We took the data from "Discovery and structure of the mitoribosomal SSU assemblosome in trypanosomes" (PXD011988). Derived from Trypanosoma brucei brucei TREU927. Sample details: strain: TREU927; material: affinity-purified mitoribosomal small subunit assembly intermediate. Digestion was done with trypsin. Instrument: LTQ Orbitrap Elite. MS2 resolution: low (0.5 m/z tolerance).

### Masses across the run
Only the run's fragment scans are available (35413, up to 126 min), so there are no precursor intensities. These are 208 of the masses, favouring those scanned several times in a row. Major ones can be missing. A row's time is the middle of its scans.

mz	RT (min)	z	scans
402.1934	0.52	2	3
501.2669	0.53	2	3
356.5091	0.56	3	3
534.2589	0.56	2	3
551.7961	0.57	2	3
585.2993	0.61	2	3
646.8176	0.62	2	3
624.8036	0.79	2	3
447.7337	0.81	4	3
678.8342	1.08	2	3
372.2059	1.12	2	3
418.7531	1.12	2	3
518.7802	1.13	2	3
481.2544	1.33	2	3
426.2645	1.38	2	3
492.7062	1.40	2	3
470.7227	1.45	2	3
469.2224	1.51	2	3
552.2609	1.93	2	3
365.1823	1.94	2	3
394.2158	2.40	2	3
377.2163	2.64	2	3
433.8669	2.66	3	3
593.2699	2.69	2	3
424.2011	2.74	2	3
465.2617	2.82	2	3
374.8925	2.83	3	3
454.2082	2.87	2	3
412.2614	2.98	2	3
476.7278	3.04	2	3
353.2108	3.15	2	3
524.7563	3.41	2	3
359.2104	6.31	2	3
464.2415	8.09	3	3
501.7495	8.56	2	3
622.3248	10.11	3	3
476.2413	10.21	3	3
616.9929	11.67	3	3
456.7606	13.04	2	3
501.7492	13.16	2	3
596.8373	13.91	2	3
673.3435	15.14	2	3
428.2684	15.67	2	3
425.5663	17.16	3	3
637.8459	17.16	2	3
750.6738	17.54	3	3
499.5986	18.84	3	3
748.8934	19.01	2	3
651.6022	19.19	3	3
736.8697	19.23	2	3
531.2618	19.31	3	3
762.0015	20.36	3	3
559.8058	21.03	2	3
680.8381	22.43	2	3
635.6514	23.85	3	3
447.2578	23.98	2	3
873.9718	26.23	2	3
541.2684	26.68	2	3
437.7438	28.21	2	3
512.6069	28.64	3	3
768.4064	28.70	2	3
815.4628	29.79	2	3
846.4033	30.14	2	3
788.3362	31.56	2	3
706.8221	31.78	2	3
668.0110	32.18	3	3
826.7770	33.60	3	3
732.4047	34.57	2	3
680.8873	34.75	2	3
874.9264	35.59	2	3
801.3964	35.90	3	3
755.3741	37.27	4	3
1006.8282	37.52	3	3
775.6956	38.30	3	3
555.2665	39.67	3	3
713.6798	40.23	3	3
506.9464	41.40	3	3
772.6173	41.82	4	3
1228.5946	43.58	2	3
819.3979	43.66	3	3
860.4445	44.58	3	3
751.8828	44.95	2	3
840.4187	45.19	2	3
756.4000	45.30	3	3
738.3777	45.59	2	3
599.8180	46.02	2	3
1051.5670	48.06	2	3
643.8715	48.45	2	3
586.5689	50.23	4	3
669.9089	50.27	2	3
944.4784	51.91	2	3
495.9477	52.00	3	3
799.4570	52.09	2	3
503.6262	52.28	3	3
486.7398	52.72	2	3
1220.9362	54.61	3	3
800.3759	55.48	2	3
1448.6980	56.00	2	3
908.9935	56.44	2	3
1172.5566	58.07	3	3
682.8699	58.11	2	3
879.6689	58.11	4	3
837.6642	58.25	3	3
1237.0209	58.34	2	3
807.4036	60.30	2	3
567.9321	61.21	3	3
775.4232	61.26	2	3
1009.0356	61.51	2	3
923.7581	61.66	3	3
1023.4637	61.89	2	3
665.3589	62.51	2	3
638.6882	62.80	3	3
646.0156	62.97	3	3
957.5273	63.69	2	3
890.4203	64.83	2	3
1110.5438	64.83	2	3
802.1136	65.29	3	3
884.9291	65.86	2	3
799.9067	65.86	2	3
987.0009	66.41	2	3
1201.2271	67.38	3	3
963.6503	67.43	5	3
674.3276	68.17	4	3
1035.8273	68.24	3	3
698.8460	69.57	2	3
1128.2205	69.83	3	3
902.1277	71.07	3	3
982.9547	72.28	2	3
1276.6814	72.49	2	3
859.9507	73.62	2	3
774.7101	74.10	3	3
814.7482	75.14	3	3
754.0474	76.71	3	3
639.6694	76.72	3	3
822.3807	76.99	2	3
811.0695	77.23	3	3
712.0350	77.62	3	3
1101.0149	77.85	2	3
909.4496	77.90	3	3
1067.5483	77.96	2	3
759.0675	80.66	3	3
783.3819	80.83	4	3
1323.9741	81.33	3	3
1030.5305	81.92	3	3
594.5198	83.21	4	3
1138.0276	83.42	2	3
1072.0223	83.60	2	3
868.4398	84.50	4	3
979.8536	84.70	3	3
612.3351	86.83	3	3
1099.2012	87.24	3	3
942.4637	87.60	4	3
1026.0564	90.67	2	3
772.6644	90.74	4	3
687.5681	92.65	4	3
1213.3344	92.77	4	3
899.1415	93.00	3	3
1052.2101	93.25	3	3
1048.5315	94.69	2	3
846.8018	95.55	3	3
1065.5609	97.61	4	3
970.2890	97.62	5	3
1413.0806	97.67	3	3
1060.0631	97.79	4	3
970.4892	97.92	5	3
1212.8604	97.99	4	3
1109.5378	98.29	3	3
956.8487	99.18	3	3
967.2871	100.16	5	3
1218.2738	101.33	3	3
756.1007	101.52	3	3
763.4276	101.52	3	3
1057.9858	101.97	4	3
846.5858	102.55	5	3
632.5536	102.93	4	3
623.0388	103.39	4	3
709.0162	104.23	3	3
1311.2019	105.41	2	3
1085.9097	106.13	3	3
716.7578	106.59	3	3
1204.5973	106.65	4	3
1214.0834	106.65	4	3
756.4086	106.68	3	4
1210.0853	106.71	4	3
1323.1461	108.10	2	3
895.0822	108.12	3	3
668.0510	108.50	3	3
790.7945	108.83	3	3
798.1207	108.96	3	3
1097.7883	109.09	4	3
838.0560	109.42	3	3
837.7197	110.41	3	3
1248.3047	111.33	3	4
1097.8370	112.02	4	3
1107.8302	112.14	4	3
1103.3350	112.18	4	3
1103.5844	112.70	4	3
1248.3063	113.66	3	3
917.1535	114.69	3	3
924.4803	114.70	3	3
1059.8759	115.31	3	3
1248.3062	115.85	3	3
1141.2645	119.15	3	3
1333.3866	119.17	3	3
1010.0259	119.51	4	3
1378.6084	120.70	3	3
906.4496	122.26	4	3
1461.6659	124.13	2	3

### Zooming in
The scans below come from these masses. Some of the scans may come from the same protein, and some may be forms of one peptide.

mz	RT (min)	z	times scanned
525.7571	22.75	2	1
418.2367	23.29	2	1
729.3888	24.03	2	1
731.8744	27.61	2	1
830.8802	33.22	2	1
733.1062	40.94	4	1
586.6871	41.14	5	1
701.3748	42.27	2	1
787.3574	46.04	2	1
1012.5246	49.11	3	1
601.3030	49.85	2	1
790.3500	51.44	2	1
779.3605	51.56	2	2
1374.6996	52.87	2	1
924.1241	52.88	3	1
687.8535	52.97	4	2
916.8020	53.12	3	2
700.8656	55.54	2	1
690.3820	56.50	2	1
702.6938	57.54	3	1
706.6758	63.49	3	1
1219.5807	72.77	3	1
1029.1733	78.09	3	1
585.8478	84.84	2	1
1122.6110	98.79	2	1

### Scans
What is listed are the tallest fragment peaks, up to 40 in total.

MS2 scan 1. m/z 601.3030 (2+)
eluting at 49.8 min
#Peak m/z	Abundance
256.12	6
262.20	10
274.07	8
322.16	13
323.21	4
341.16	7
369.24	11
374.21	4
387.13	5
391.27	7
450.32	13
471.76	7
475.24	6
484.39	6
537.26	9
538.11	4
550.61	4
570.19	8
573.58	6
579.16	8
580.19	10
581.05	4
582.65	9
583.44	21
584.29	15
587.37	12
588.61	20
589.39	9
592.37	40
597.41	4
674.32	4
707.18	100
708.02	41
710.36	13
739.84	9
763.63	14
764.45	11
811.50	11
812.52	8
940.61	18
What it could be: {"FNETLFQFR": "firm, 99%"}
Assigned peaks:
262.20 → b2
322.16 → y2
374.21 → b3-NH3
391.27 → b3
450.32 → y3
475.24 → b4-NH3
587.37 → b5-H2O
592.37 → parent-H2O++
597.41 → y4
710.36 → y5
811.50 → y6
940.61 → y7

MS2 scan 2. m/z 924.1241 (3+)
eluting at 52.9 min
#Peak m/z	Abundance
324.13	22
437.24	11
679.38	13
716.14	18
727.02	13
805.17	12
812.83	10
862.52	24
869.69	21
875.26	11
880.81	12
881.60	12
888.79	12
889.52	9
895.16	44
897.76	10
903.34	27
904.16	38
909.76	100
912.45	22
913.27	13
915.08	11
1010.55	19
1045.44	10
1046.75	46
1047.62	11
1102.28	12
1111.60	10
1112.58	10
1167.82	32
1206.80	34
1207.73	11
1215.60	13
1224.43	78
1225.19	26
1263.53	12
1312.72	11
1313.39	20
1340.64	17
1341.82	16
What it could be: unknown

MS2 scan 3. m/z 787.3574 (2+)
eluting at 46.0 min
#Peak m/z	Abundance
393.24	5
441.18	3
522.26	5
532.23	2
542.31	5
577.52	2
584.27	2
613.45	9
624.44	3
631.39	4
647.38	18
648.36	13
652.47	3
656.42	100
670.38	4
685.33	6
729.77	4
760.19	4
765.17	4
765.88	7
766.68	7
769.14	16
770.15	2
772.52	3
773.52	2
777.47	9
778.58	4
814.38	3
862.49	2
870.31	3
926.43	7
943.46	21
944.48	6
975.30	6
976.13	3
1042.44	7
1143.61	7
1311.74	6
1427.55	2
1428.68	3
What it could be: {"DFPATVEEYEM[Oxidation]VK": "firm, 99%"}
Assigned peaks:
393.24 → y3
522.26 → y4
532.23 → b5
613.45 → b6-H2O
631.39 → b6
647.38 → y11-H2O++
656.42 → y11++
685.33 → y5
760.19 → b7
814.38 → y6
926.43 → y7-NH3
943.46 → y7
944.48 → y7 isotope
1042.44 → y8
1143.61 → y9
1311.74 → y11
1427.55 → b12

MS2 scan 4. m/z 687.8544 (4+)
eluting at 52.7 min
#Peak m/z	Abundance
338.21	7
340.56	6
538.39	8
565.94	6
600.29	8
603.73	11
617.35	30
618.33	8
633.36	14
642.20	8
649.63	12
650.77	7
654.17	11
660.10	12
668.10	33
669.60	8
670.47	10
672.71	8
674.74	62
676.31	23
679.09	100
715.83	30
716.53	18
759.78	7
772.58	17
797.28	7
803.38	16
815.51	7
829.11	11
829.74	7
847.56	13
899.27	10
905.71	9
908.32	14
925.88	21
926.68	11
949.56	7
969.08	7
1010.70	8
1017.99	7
What it could be: {"WHLNQPGTGTLLPWHSYNTADLVK": "good, 90%"}
Assigned peaks:
660.10 → b12++
679.09 → b5
715.83 → y12++
772.58 → y13++
815.51 → b7-H2O
829.11 → y14++
908.32 → y16++
949.56 → y17-H2O++
1010.70 → y9

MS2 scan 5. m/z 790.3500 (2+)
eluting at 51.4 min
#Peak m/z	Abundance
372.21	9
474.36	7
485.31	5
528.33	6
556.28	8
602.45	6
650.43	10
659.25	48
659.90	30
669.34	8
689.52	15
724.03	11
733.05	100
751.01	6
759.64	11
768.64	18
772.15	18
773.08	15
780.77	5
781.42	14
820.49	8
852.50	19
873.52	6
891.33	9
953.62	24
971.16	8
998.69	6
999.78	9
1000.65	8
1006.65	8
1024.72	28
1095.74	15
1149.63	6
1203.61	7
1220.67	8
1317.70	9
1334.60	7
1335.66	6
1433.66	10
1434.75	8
Relative to scan 3, this peptide measures about 5.99 Da heavier. Shifted by that mass: that scan's b12 to 1433.66, y4 to 528.33, y6 to 820.49, y9 to 1149.63, y11 to 1317.70.
What it could be: {"DFPATVEEYEMVK and a sodium ion in place of a proton (+21.982 Da), position not fixed by the fragments": "good, 90%"}
Assigned peaks:
528.33 → y4
650.43 → y11-H2O++
659.25 → y11++
724.03 → y12-H2O++
733.05 → y12++
781.42 → parent-H2O++
820.49 → y6
1149.63 → y9
1220.67 → y10
1317.70 → y11
1334.60 → b11
1335.66 → b11 isotope
1433.66 → b12
1434.75 → b12 isotope

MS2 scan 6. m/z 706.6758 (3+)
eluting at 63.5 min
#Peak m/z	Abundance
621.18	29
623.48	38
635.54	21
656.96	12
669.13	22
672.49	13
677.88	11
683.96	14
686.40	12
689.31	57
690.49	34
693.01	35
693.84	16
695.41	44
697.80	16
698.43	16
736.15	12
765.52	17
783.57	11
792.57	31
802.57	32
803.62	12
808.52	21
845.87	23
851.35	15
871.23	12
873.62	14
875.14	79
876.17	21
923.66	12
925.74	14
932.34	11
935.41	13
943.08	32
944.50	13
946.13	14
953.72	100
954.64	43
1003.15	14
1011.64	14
What it could be: unknown

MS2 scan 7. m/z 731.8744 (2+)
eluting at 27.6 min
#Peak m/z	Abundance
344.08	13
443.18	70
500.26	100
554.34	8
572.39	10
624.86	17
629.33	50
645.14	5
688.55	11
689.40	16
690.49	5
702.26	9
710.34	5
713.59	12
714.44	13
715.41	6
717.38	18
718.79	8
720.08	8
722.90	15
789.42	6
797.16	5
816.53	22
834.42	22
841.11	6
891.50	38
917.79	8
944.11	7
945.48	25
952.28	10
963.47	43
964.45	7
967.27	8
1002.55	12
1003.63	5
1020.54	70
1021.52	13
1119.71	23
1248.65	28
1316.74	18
What it could be: {"TIEVEYVEGPAQK": "firm, 99%"}
Assigned peaks:
344.08 → b3
443.18 → b4 or y4
500.26 → y5
554.34 → b5-H2O
572.39 → b5
624.86 → y11++
629.33 → y6
710.34 → y7-H2O
717.38 → b6-H2O
722.90 → parent-H2O++
816.53 → b7-H2O
834.42 → b7
891.50 → y8
945.48 → b8-H2O
963.47 → b8
964.45 → b8 isotope
1002.55 → y9-H2O or b9-H2O
1020.54 → y9
1021.52 → y9 isotope
1119.71 → y10
1248.65 → y11
1316.74 → b12

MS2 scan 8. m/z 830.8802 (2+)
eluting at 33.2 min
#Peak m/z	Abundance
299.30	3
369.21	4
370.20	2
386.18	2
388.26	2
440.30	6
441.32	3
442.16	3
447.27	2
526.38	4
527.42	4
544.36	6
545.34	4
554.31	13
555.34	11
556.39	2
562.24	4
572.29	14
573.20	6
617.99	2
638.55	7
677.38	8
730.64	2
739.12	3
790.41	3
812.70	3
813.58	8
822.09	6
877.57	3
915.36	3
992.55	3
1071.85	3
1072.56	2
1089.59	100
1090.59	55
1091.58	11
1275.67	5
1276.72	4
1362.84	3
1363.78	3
What it could be: {"IANSWPDSLDDSNAR": "firm, 99%"}
Assigned peaks:
299.30 → b3
369.21 → b4-NH3
386.18 → b4
447.27 → y4
554.31 → b5-H2O
562.24 → y5
572.29 → b5
573.20 → b5 isotope
638.55 → y11++
677.38 → y6
739.12 → y13++
790.41 → y7
822.09 → parent-H2O++
877.57 → y8
992.55 → y9
1072.56 → y10-NH3
1089.59 → y10
1090.59 → y10 isotope
1275.67 → y11
1276.72 → y11 isotope
1362.84 → y12
1363.78 → y12 isotope

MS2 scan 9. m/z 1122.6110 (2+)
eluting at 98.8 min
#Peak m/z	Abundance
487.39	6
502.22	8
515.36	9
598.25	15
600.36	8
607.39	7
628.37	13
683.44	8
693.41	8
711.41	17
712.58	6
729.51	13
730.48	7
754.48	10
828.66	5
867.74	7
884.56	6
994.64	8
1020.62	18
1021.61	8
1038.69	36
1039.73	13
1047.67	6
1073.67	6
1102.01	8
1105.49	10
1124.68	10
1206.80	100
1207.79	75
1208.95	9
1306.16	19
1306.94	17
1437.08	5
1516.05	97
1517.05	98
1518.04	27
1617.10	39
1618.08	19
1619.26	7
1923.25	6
What it could be: {"LPC[Carbamidomethyl]SGLTPLVPLELFAVDFR": "good, 90%"}
Assigned peaks:
487.39 → a5
515.36 → b5
600.36 → a6
607.39 → y5
628.37 → b6
711.41 → b7-H2O
712.58 → b7-H2O isotope
729.51 → b7
730.48 → b7 isotope
754.48 → y6
867.74 → y7
1020.62 → b10-H2O
1021.61 → b10-H2O isotope
1038.69 → b10
1039.73 → b10 isotope
1206.80 → y10
1207.79 → y10 isotope
1516.05 → y13
1517.05 → y13 isotope
1617.10 → y14
1618.08 → y14 isotope
1923.25 → b18

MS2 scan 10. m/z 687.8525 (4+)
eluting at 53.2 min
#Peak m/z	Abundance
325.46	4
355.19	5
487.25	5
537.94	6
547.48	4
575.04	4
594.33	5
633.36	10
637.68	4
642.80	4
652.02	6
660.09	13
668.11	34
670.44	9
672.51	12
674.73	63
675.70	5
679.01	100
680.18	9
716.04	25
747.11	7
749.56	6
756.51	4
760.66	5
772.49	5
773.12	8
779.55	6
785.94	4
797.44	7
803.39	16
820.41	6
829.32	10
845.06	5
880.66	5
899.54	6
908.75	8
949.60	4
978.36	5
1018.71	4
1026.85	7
The same precursor as scan 4. Shared peaks include scan 4's b5, b12++, y12++ and y13++.
What it could be: {"WHLNQPGTGTLLPWHSYNTADLVK": "good, 90%"}
Assigned peaks:
660.09 → b12++
679.01 → b5
680.18 → b5 isotope
716.04 → y12++
772.49 → y13++
829.32 → y14++ or b22-H2O+++

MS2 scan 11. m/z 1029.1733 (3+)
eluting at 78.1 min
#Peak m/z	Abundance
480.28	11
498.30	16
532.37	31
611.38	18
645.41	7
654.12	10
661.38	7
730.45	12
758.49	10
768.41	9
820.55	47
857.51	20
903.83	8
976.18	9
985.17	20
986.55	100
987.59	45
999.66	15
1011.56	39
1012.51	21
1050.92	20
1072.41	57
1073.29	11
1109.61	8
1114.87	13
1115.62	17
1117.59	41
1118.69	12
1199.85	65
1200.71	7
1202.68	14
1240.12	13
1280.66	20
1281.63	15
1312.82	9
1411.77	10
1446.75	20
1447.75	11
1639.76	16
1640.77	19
What it could be: {"KC[Carbamidomethyl]VC[Carbamidomethyl]PVLPYESLPMMYMPDTLNSLVK": "good, 90%"}
Assigned peaks:
645.41 → b5
820.55 → y14++
857.51 → b7
903.83 → b15++
976.18 → b16-H2O++ or y17-H2O++
985.17 → y17++ or b16++
986.55 → y9
987.59 → y9 isotope
1050.92 → b17++
1114.87 → y19++
1117.59 → y10 or b9
1280.66 → y11
1281.63 → y11 isotope
1411.77 → y12
1446.75 → b12
1447.75 → b12 isotope
1639.76 → y14
1640.77 → y14 isotope

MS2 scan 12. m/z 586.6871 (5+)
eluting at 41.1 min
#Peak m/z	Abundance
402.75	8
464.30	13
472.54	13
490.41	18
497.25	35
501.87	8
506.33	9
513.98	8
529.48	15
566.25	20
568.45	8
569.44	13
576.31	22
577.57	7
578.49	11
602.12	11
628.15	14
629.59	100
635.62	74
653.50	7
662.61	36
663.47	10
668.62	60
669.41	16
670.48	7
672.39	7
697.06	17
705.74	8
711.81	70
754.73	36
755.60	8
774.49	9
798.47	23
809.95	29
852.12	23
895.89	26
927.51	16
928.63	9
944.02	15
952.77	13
What it could be: {"YSHYLKPPTERDFPATVEEYEMVK": "good, 90%"}
Assigned peaks:
464.30 → y7++
506.33 → y4
513.98 → y8++
635.62 → b16+++
668.62 → b17+++
711.81 → b18+++
754.73 → b19+++
774.49 → b6-H2O
798.47 → y6
852.12 → b21+++
927.51 → y7
928.63 → y7 isotope
952.77 → b16++

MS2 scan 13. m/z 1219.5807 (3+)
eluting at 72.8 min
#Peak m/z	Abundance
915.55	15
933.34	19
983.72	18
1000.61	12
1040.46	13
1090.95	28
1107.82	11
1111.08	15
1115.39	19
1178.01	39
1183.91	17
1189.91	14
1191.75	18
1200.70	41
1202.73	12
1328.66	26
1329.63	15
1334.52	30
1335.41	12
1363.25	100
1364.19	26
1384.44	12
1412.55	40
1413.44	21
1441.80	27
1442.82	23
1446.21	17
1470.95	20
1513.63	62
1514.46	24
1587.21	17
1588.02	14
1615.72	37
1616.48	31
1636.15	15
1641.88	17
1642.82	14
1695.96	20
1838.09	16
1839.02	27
What it could be: {"GPLC[Carbamidomethyl]GFSDVGPENIFTKPVTVIQC[Carbamidomethyl]GSEEFSGEAK": "good, 90%"}
Assigned peaks:
915.55 → b9-H2O
983.72 → y18++ or y9
1040.46 → y10
1107.82 → y20++
1200.70 → y11
1328.66 → y12
1329.63 → y12 isotope
1334.52 → y24++
1412.55 → y26++
1441.80 → y13
1442.82 → y13 isotope
1513.63 → y28++
1587.21 → y29++
1615.72 → y30++
1641.88 → y15
1642.82 → y15 isotope
1838.09 → y17

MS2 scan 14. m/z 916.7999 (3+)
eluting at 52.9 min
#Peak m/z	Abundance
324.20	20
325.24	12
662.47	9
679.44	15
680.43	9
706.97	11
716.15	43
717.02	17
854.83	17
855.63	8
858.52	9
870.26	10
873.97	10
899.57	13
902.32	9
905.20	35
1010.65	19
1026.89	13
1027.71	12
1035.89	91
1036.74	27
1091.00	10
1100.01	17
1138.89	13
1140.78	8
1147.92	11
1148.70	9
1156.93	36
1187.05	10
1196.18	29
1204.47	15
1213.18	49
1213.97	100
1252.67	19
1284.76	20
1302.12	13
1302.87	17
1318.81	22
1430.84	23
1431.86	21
Same neutral mass as scan 4, at another charge and at about the same time. Recurring here: that scan's b5, y9 and y12++.
What it could be: {"WHLNQPGTGTLLPWHSYNTADLVK": "good, 90%"}
Assigned peaks:
324.20 → b2
662.47 → b5-NH3
679.44 → b5
706.97 → y12-H2O++
716.15 → y12++
854.83 → y23+++
870.26 → b15++
1010.65 → y9
1035.89 → y19++
1100.01 → y20++
1147.92 → y21-H2O++
1156.93 → y21++
1204.47 → y22-H2O++
1213.18 → y22++
1302.12 → b23++
1318.81 → b12
1430.84 → y12
1431.86 → y12 isotope

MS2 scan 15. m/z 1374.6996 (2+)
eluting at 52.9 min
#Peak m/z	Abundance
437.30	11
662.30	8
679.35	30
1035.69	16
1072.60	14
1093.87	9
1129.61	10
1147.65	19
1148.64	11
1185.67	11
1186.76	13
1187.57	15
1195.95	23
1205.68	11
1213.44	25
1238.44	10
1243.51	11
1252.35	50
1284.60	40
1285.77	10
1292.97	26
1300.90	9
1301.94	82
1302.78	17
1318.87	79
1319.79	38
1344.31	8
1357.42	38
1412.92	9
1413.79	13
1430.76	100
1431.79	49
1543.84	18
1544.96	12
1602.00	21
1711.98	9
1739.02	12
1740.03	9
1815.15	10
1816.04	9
Same neutral mass as scan 14, at another charge and at about the same time. Recurring here: scan 14's b5, b12, b23++, y12, y19++ and y22++.
What it could be: {"WHLNQPGTGTLLPWHSYNTADLVK": "good, 90%"}
Assigned peaks:
437.30 → b3
662.30 → b5-NH3
679.35 → b5
1035.69 → y19++
1129.61 → y10-H2O
1147.65 → y10
1148.64 → y10 isotope
1187.57 → b11-H2O
1205.68 → b11
1213.44 → y22++
1252.35 → b22++
1301.94 → b23++
1318.87 → b12
1319.79 → b12 isotope
1413.79 → y12-NH3
1430.76 → y12
1431.79 → y12 isotope
1543.84 → y13
1544.96 → y13 isotope
1602.00 → b14
1739.02 → b15
1740.03 → b15 isotope
1815.15 → y16
1816.04 → y16 isotope

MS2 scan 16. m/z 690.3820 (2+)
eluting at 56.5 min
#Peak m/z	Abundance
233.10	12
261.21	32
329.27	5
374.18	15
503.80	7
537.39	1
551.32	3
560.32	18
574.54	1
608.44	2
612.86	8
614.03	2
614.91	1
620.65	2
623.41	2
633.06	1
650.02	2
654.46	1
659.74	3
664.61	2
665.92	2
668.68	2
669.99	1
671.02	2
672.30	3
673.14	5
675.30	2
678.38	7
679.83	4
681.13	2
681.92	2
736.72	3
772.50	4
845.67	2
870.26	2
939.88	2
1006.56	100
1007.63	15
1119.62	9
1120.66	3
What it could be: {"IFIPSTIAAFGDK": "good, 90%"}
Assigned peaks:
233.10 → a2
261.21 → b2
374.18 → b3
503.80 → y10++
537.39 → y5
551.32 → y11-H2O++
560.32 → y11++
608.44 → y6
772.50 → b7
1006.56 → y10
1007.63 → y10 isotope
1119.62 → y11
1120.66 → y11 isotope

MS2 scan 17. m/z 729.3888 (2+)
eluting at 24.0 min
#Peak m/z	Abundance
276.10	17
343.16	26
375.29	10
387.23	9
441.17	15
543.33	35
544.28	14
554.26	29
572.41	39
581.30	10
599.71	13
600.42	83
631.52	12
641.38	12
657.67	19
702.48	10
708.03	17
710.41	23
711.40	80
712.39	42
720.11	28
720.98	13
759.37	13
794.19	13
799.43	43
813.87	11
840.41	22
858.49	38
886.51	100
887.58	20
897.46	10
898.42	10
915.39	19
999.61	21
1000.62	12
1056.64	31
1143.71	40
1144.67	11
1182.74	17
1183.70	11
What it could be: {"SGGISGLSAQGPAVTR": "firm, 99%"}
Assigned peaks:
276.10 → y2
375.29 → y3
441.17 → b6-H2O
543.33 → y5
544.28 → y5 isotope
554.26 → b7-H2O
572.41 → b7 or y12++
600.42 → y6
641.38 → b8-H2O
657.67 → y14++
710.41 → y7-H2O
711.40 → y7-NH3
712.39 → y7-NH3 isotope
799.43 → y8
840.41 → b10-H2O
858.49 → b10
886.51 → y9
887.58 → y9 isotope
897.46 → b11-H2O
915.39 → b11
999.61 → y10
1000.62 → y10 isotope
1056.64 → y11
1143.71 → y12
1144.67 → y12 isotope
1182.74 → b14
1183.70 → b14 isotope

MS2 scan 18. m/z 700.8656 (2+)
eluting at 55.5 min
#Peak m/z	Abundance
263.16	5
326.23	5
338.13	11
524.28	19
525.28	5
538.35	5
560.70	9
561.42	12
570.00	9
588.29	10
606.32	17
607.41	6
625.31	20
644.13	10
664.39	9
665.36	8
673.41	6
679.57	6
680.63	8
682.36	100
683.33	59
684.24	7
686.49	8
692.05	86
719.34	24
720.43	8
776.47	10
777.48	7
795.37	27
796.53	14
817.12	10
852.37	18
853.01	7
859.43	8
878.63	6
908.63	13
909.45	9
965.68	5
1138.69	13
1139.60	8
What it could be: {"VYTELLGTWYR": "firm, 99%"}
Assigned peaks:
263.16 → b2
338.13 → y2
524.28 → y3
525.28 → y3 isotope
570.00 → y9++
588.29 → b5-H2O
606.32 → b5
625.31 → y4
664.39 → y5-H2O
682.36 → y5
683.33 → y5 isotope
692.05 → parent-H2O++
719.34 → b6
720.43 → b6 isotope
776.47 → b7
795.37 → y6
796.53 → y6 isotope
859.43 → b8-H2O
908.63 → y7
909.45 → y7 isotope
1138.69 → y9
1139.60 → y9 isotope

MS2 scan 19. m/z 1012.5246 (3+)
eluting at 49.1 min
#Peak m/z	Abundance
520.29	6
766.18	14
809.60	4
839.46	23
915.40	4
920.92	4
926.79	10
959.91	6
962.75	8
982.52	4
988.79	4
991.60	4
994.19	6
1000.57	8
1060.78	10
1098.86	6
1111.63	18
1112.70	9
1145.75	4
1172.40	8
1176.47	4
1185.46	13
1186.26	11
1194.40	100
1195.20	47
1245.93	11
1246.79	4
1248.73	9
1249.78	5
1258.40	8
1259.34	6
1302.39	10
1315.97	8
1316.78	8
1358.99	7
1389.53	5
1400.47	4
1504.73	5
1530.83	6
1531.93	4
What it could be: unassigned

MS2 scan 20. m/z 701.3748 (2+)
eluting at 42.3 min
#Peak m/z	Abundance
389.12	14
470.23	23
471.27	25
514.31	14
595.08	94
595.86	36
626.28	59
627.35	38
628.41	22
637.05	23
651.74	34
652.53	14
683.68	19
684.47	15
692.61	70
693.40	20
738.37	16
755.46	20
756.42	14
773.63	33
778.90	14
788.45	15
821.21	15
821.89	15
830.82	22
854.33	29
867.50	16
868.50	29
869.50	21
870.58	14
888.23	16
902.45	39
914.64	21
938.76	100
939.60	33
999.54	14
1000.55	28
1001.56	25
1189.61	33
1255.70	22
What it could be: {"IFIPSTIAAFGDK with a sodium ion in place of a proton (+21.982 Da); the site is not settled": "speculative, 15%", "WSQMLRLGWPK": "speculative, 15%"}
The evidence is split between these peptides.
Assigned peaks under the best match:
470.23 → y4-H2O
471.27 → b4
692.61 → parent-H2O++
914.64 → b9
1255.70 → b12

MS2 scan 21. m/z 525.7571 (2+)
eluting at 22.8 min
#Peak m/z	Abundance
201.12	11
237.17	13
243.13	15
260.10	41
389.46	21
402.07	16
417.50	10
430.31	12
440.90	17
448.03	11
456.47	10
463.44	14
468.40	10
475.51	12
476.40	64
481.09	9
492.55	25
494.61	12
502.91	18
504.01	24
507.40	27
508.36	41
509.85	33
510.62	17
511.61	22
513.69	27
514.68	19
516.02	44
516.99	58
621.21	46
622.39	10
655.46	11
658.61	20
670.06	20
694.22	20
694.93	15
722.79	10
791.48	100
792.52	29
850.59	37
What it could be: {"VC[Carbamidomethyl]GLEMSVR": "firm, 99%"}
Assigned peaks:
260.10 → b2
430.31 → b4
476.40 → y8++
516.99 → parent-H2O++
621.21 → y5
622.39 → y5 isotope
791.48 → y7
792.52 → y7 isotope

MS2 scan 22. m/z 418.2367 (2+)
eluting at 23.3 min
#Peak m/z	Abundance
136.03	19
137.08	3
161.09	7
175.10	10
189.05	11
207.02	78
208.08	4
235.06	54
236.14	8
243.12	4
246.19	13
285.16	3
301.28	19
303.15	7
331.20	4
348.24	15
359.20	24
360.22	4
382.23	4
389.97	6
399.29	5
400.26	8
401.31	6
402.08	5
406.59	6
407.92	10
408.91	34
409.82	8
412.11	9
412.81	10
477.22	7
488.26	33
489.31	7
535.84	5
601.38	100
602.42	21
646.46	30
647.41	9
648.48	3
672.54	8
What it could be: {"YALELAR": "firm, 99%"}
Assigned peaks:
175.10 → y1
207.02 → a2
235.06 → b2
246.19 → y2
301.28 → y5++
348.24 → b3
359.20 → y3
360.22 → y3 isotope
408.91 → parent-H2O++
477.22 → b4
488.26 → y4
489.31 → y4 isotope
601.38 → y5
602.42 → y5 isotope
672.54 → y6

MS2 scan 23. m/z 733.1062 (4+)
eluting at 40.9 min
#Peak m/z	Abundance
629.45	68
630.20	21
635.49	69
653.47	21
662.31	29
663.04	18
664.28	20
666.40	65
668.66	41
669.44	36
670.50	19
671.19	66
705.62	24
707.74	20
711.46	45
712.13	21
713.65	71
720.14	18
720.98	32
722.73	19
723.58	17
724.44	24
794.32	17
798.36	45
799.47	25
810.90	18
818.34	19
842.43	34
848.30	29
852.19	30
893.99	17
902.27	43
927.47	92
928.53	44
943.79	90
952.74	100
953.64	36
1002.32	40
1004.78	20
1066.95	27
Same neutral mass as scan 12, in a different charge state and at about the same time. Recurring here: that scan's b16++, b17+++, y6 and y7.
What it could be: {"YSHYLKPPTERDFPATVEEYEMVK": "firm, 99%"}
Assigned peaks:
664.28 → b5
668.66 → b17+++
798.36 → y6
799.47 → y6 isotope
818.34 → b13++
848.30 → y21+++ or y14-H2O++
902.27 → b15++
927.47 → y7
928.53 → y7 isotope
952.74 → b16++
1002.32 → b17++
1066.95 → b18++

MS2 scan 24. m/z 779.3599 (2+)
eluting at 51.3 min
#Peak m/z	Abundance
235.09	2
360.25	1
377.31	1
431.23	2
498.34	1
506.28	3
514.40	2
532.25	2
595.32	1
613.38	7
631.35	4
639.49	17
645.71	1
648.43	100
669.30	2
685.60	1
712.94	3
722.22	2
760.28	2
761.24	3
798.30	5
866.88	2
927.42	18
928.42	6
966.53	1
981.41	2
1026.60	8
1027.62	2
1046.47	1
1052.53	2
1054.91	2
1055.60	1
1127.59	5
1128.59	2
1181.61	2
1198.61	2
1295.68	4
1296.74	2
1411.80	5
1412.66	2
Relative to scan 3, the neutral mass is about 15.99 Da lighter. The peaks in common include scan 3's b5 and b6. Shifted by that mass: scan 3's b12 to 1411.80, y3 to 377.31, y4 to 506.28, y5 to 669.30, y6 to 798.30.
What it could be: {"DFPATVEEYEMVK": "firm, 99%"}
Assigned peaks:
235.09 → a2
377.31 → y3
431.23 → b4
506.28 → y4
532.25 → b5
613.38 → b6-H2O
631.35 → b6
639.49 → y11-H2O++
648.43 → y11++
669.30 → y5
712.94 → y12-H2O++
798.30 → y6
927.42 → y7
928.42 → y7 isotope
1026.60 → y8
1027.62 → y8 isotope
1052.53 → b9
1127.59 → y9
1128.59 → y9 isotope
1198.61 → y10
1295.68 → y11
1296.74 → y11 isotope
1411.80 → b12
1412.66 → b12 isotope

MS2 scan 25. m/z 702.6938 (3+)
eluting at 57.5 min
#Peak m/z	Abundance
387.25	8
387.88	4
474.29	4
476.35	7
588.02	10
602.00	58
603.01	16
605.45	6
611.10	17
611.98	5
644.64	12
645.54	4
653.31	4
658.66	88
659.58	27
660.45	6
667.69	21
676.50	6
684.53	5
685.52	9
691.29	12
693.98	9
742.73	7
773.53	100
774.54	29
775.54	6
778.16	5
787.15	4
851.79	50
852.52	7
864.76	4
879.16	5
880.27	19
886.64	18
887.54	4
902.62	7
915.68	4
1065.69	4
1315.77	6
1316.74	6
What it could be: {"EFKPTWMYHLPAIMSVR": "firm, 98%"}
Assigned peaks:
602.00 → b9-H2O++
605.45 → y5
611.10 → b9++
667.69 → b10++
676.50 → y6
773.53 → y7
774.54 → y7 isotope
851.79 → y14++
886.64 → y8
887.54 → y8 isotope
915.68 → y15++
1315.77 → b10-H2O

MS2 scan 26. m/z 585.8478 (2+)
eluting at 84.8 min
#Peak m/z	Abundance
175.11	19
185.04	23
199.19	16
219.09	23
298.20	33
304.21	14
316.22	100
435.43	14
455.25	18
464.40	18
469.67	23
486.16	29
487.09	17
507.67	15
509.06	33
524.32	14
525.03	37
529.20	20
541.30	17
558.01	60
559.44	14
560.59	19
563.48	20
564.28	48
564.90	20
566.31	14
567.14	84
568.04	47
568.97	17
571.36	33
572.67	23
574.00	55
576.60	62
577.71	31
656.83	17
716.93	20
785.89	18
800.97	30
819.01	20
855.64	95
What it could be: unassigned

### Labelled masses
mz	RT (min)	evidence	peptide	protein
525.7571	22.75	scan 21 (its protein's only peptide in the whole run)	VC[Carbamidomethyl]GLEMSVR	PFRA (rests on one peptide)
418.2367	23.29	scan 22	YALELAR	Tb06.5F5.290
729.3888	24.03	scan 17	SGGISGLSAQGPAVTR	AB hydrolase-1 domain-containing protein (Q57ZY8)
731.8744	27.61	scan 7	TIEVEYVEGPAQK	Tb06.5F5.290
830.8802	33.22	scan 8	IANSWPDSLDDSNAR	Tb06.5F5.290
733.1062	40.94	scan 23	YSHYLKPPTERDFPATVEEYEMVK	Large ribosomal subunit protein uL15/eL18 domain-containing protein (Q57U68)
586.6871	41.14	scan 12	YSHYLKPPTERDFPATVEEYEMVK	Large ribosomal subunit protein uL15/eL18 domain-containing protein (Q57U68)
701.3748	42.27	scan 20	IFIPSTIAAFGDK and a sodium ion in place of a proton (+21.982 Da), position not fixed by the fragments (only a guess)	Tb06.5F5.290, if the peptide is right
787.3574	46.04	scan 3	DFPATVEEYEM[Oxidation]VK	Large ribosomal subunit protein uL15/eL18 domain-containing protein (Q57U68)
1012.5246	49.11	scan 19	not assigned	-
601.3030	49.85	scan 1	FNETLFQFR	AB hydrolase-1 domain-containing protein (Q57ZY8)
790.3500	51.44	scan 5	DFPATVEEYEMVK with a sodium ion in place of a proton (+21.982 Da); the site is not settled	Large ribosomal subunit protein uL15/eL18 domain-containing protein (Q57U68)
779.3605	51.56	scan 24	DFPATVEEYEMVK	Large ribosomal subunit protein uL15/eL18 domain-containing protein (Q57U68)
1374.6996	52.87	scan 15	WHLNQPGTGTLLPWHSYNTADLVK	Large ribosomal subunit protein uL15/eL18 domain-containing protein (Q57U68)
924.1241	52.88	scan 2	not assigned	-
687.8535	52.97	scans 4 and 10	WHLNQPGTGTLLPWHSYNTADLVK	Large ribosomal subunit protein uL15/eL18 domain-containing protein (Q57U68)
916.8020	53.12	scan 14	WHLNQPGTGTLLPWHSYNTADLVK	Large ribosomal subunit protein uL15/eL18 domain-containing protein (Q57U68)
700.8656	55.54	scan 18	VYTELLGTWYR	Tb06.5F5.290
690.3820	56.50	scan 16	IFIPSTIAAFGDK	Tb06.5F5.290
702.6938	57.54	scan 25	EFKPTWMYHLPAIMSVR	Tb06.5F5.290
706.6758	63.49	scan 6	not assigned	-
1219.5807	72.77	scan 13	GPLC[Carbamidomethyl]GFSDVGPENIFTKPVTVIQC[Carbamidomethyl]GSEEFSGEAK	AB hydrolase-1 domain-containing protein (Q57ZY8)
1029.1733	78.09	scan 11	KC[Carbamidomethyl]VC[Carbamidomethyl]PVLPYESLPMMYMPDTLNSLVK	Tb06.5F5.290
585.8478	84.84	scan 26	not assigned	-
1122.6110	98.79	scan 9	LPC[Carbamidomethyl]SGLTPLVPLELFAVDFR	AB hydrolase-1 domain-containing protein (Q57ZY8)

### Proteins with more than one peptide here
- Scans 1, 9, 13 and 17: 4 peptides of AB hydrolase-1 domain-containing protein (Tb04.5E12.1160, Q57ZY8). These scans cover residues 71-90, 223-265 and 285-300 of its 317 residues.
- Scans 3, 4, 5, 10, 12, 14, 15, 23 and 24: 3 peptides of Large ribosomal subunit protein uL15/eL18 domain-containing protein (Tb05.6E7.1030, Q57U68). These scans cover residues 317-340 and 345-368 of its 374 residues.
- Scans 7, 8, 11, 16, 18, 22 and 25: 7 peptides of L-threonine 3-dehydrogenase, mitochondrial (Tb06.5F5.290, Q583Q5). These scans cover residues 79-95, 113-119, 125-137, 160-170, 212-237 and 274-301 of its 332 residues. Scan 20 may belong here too.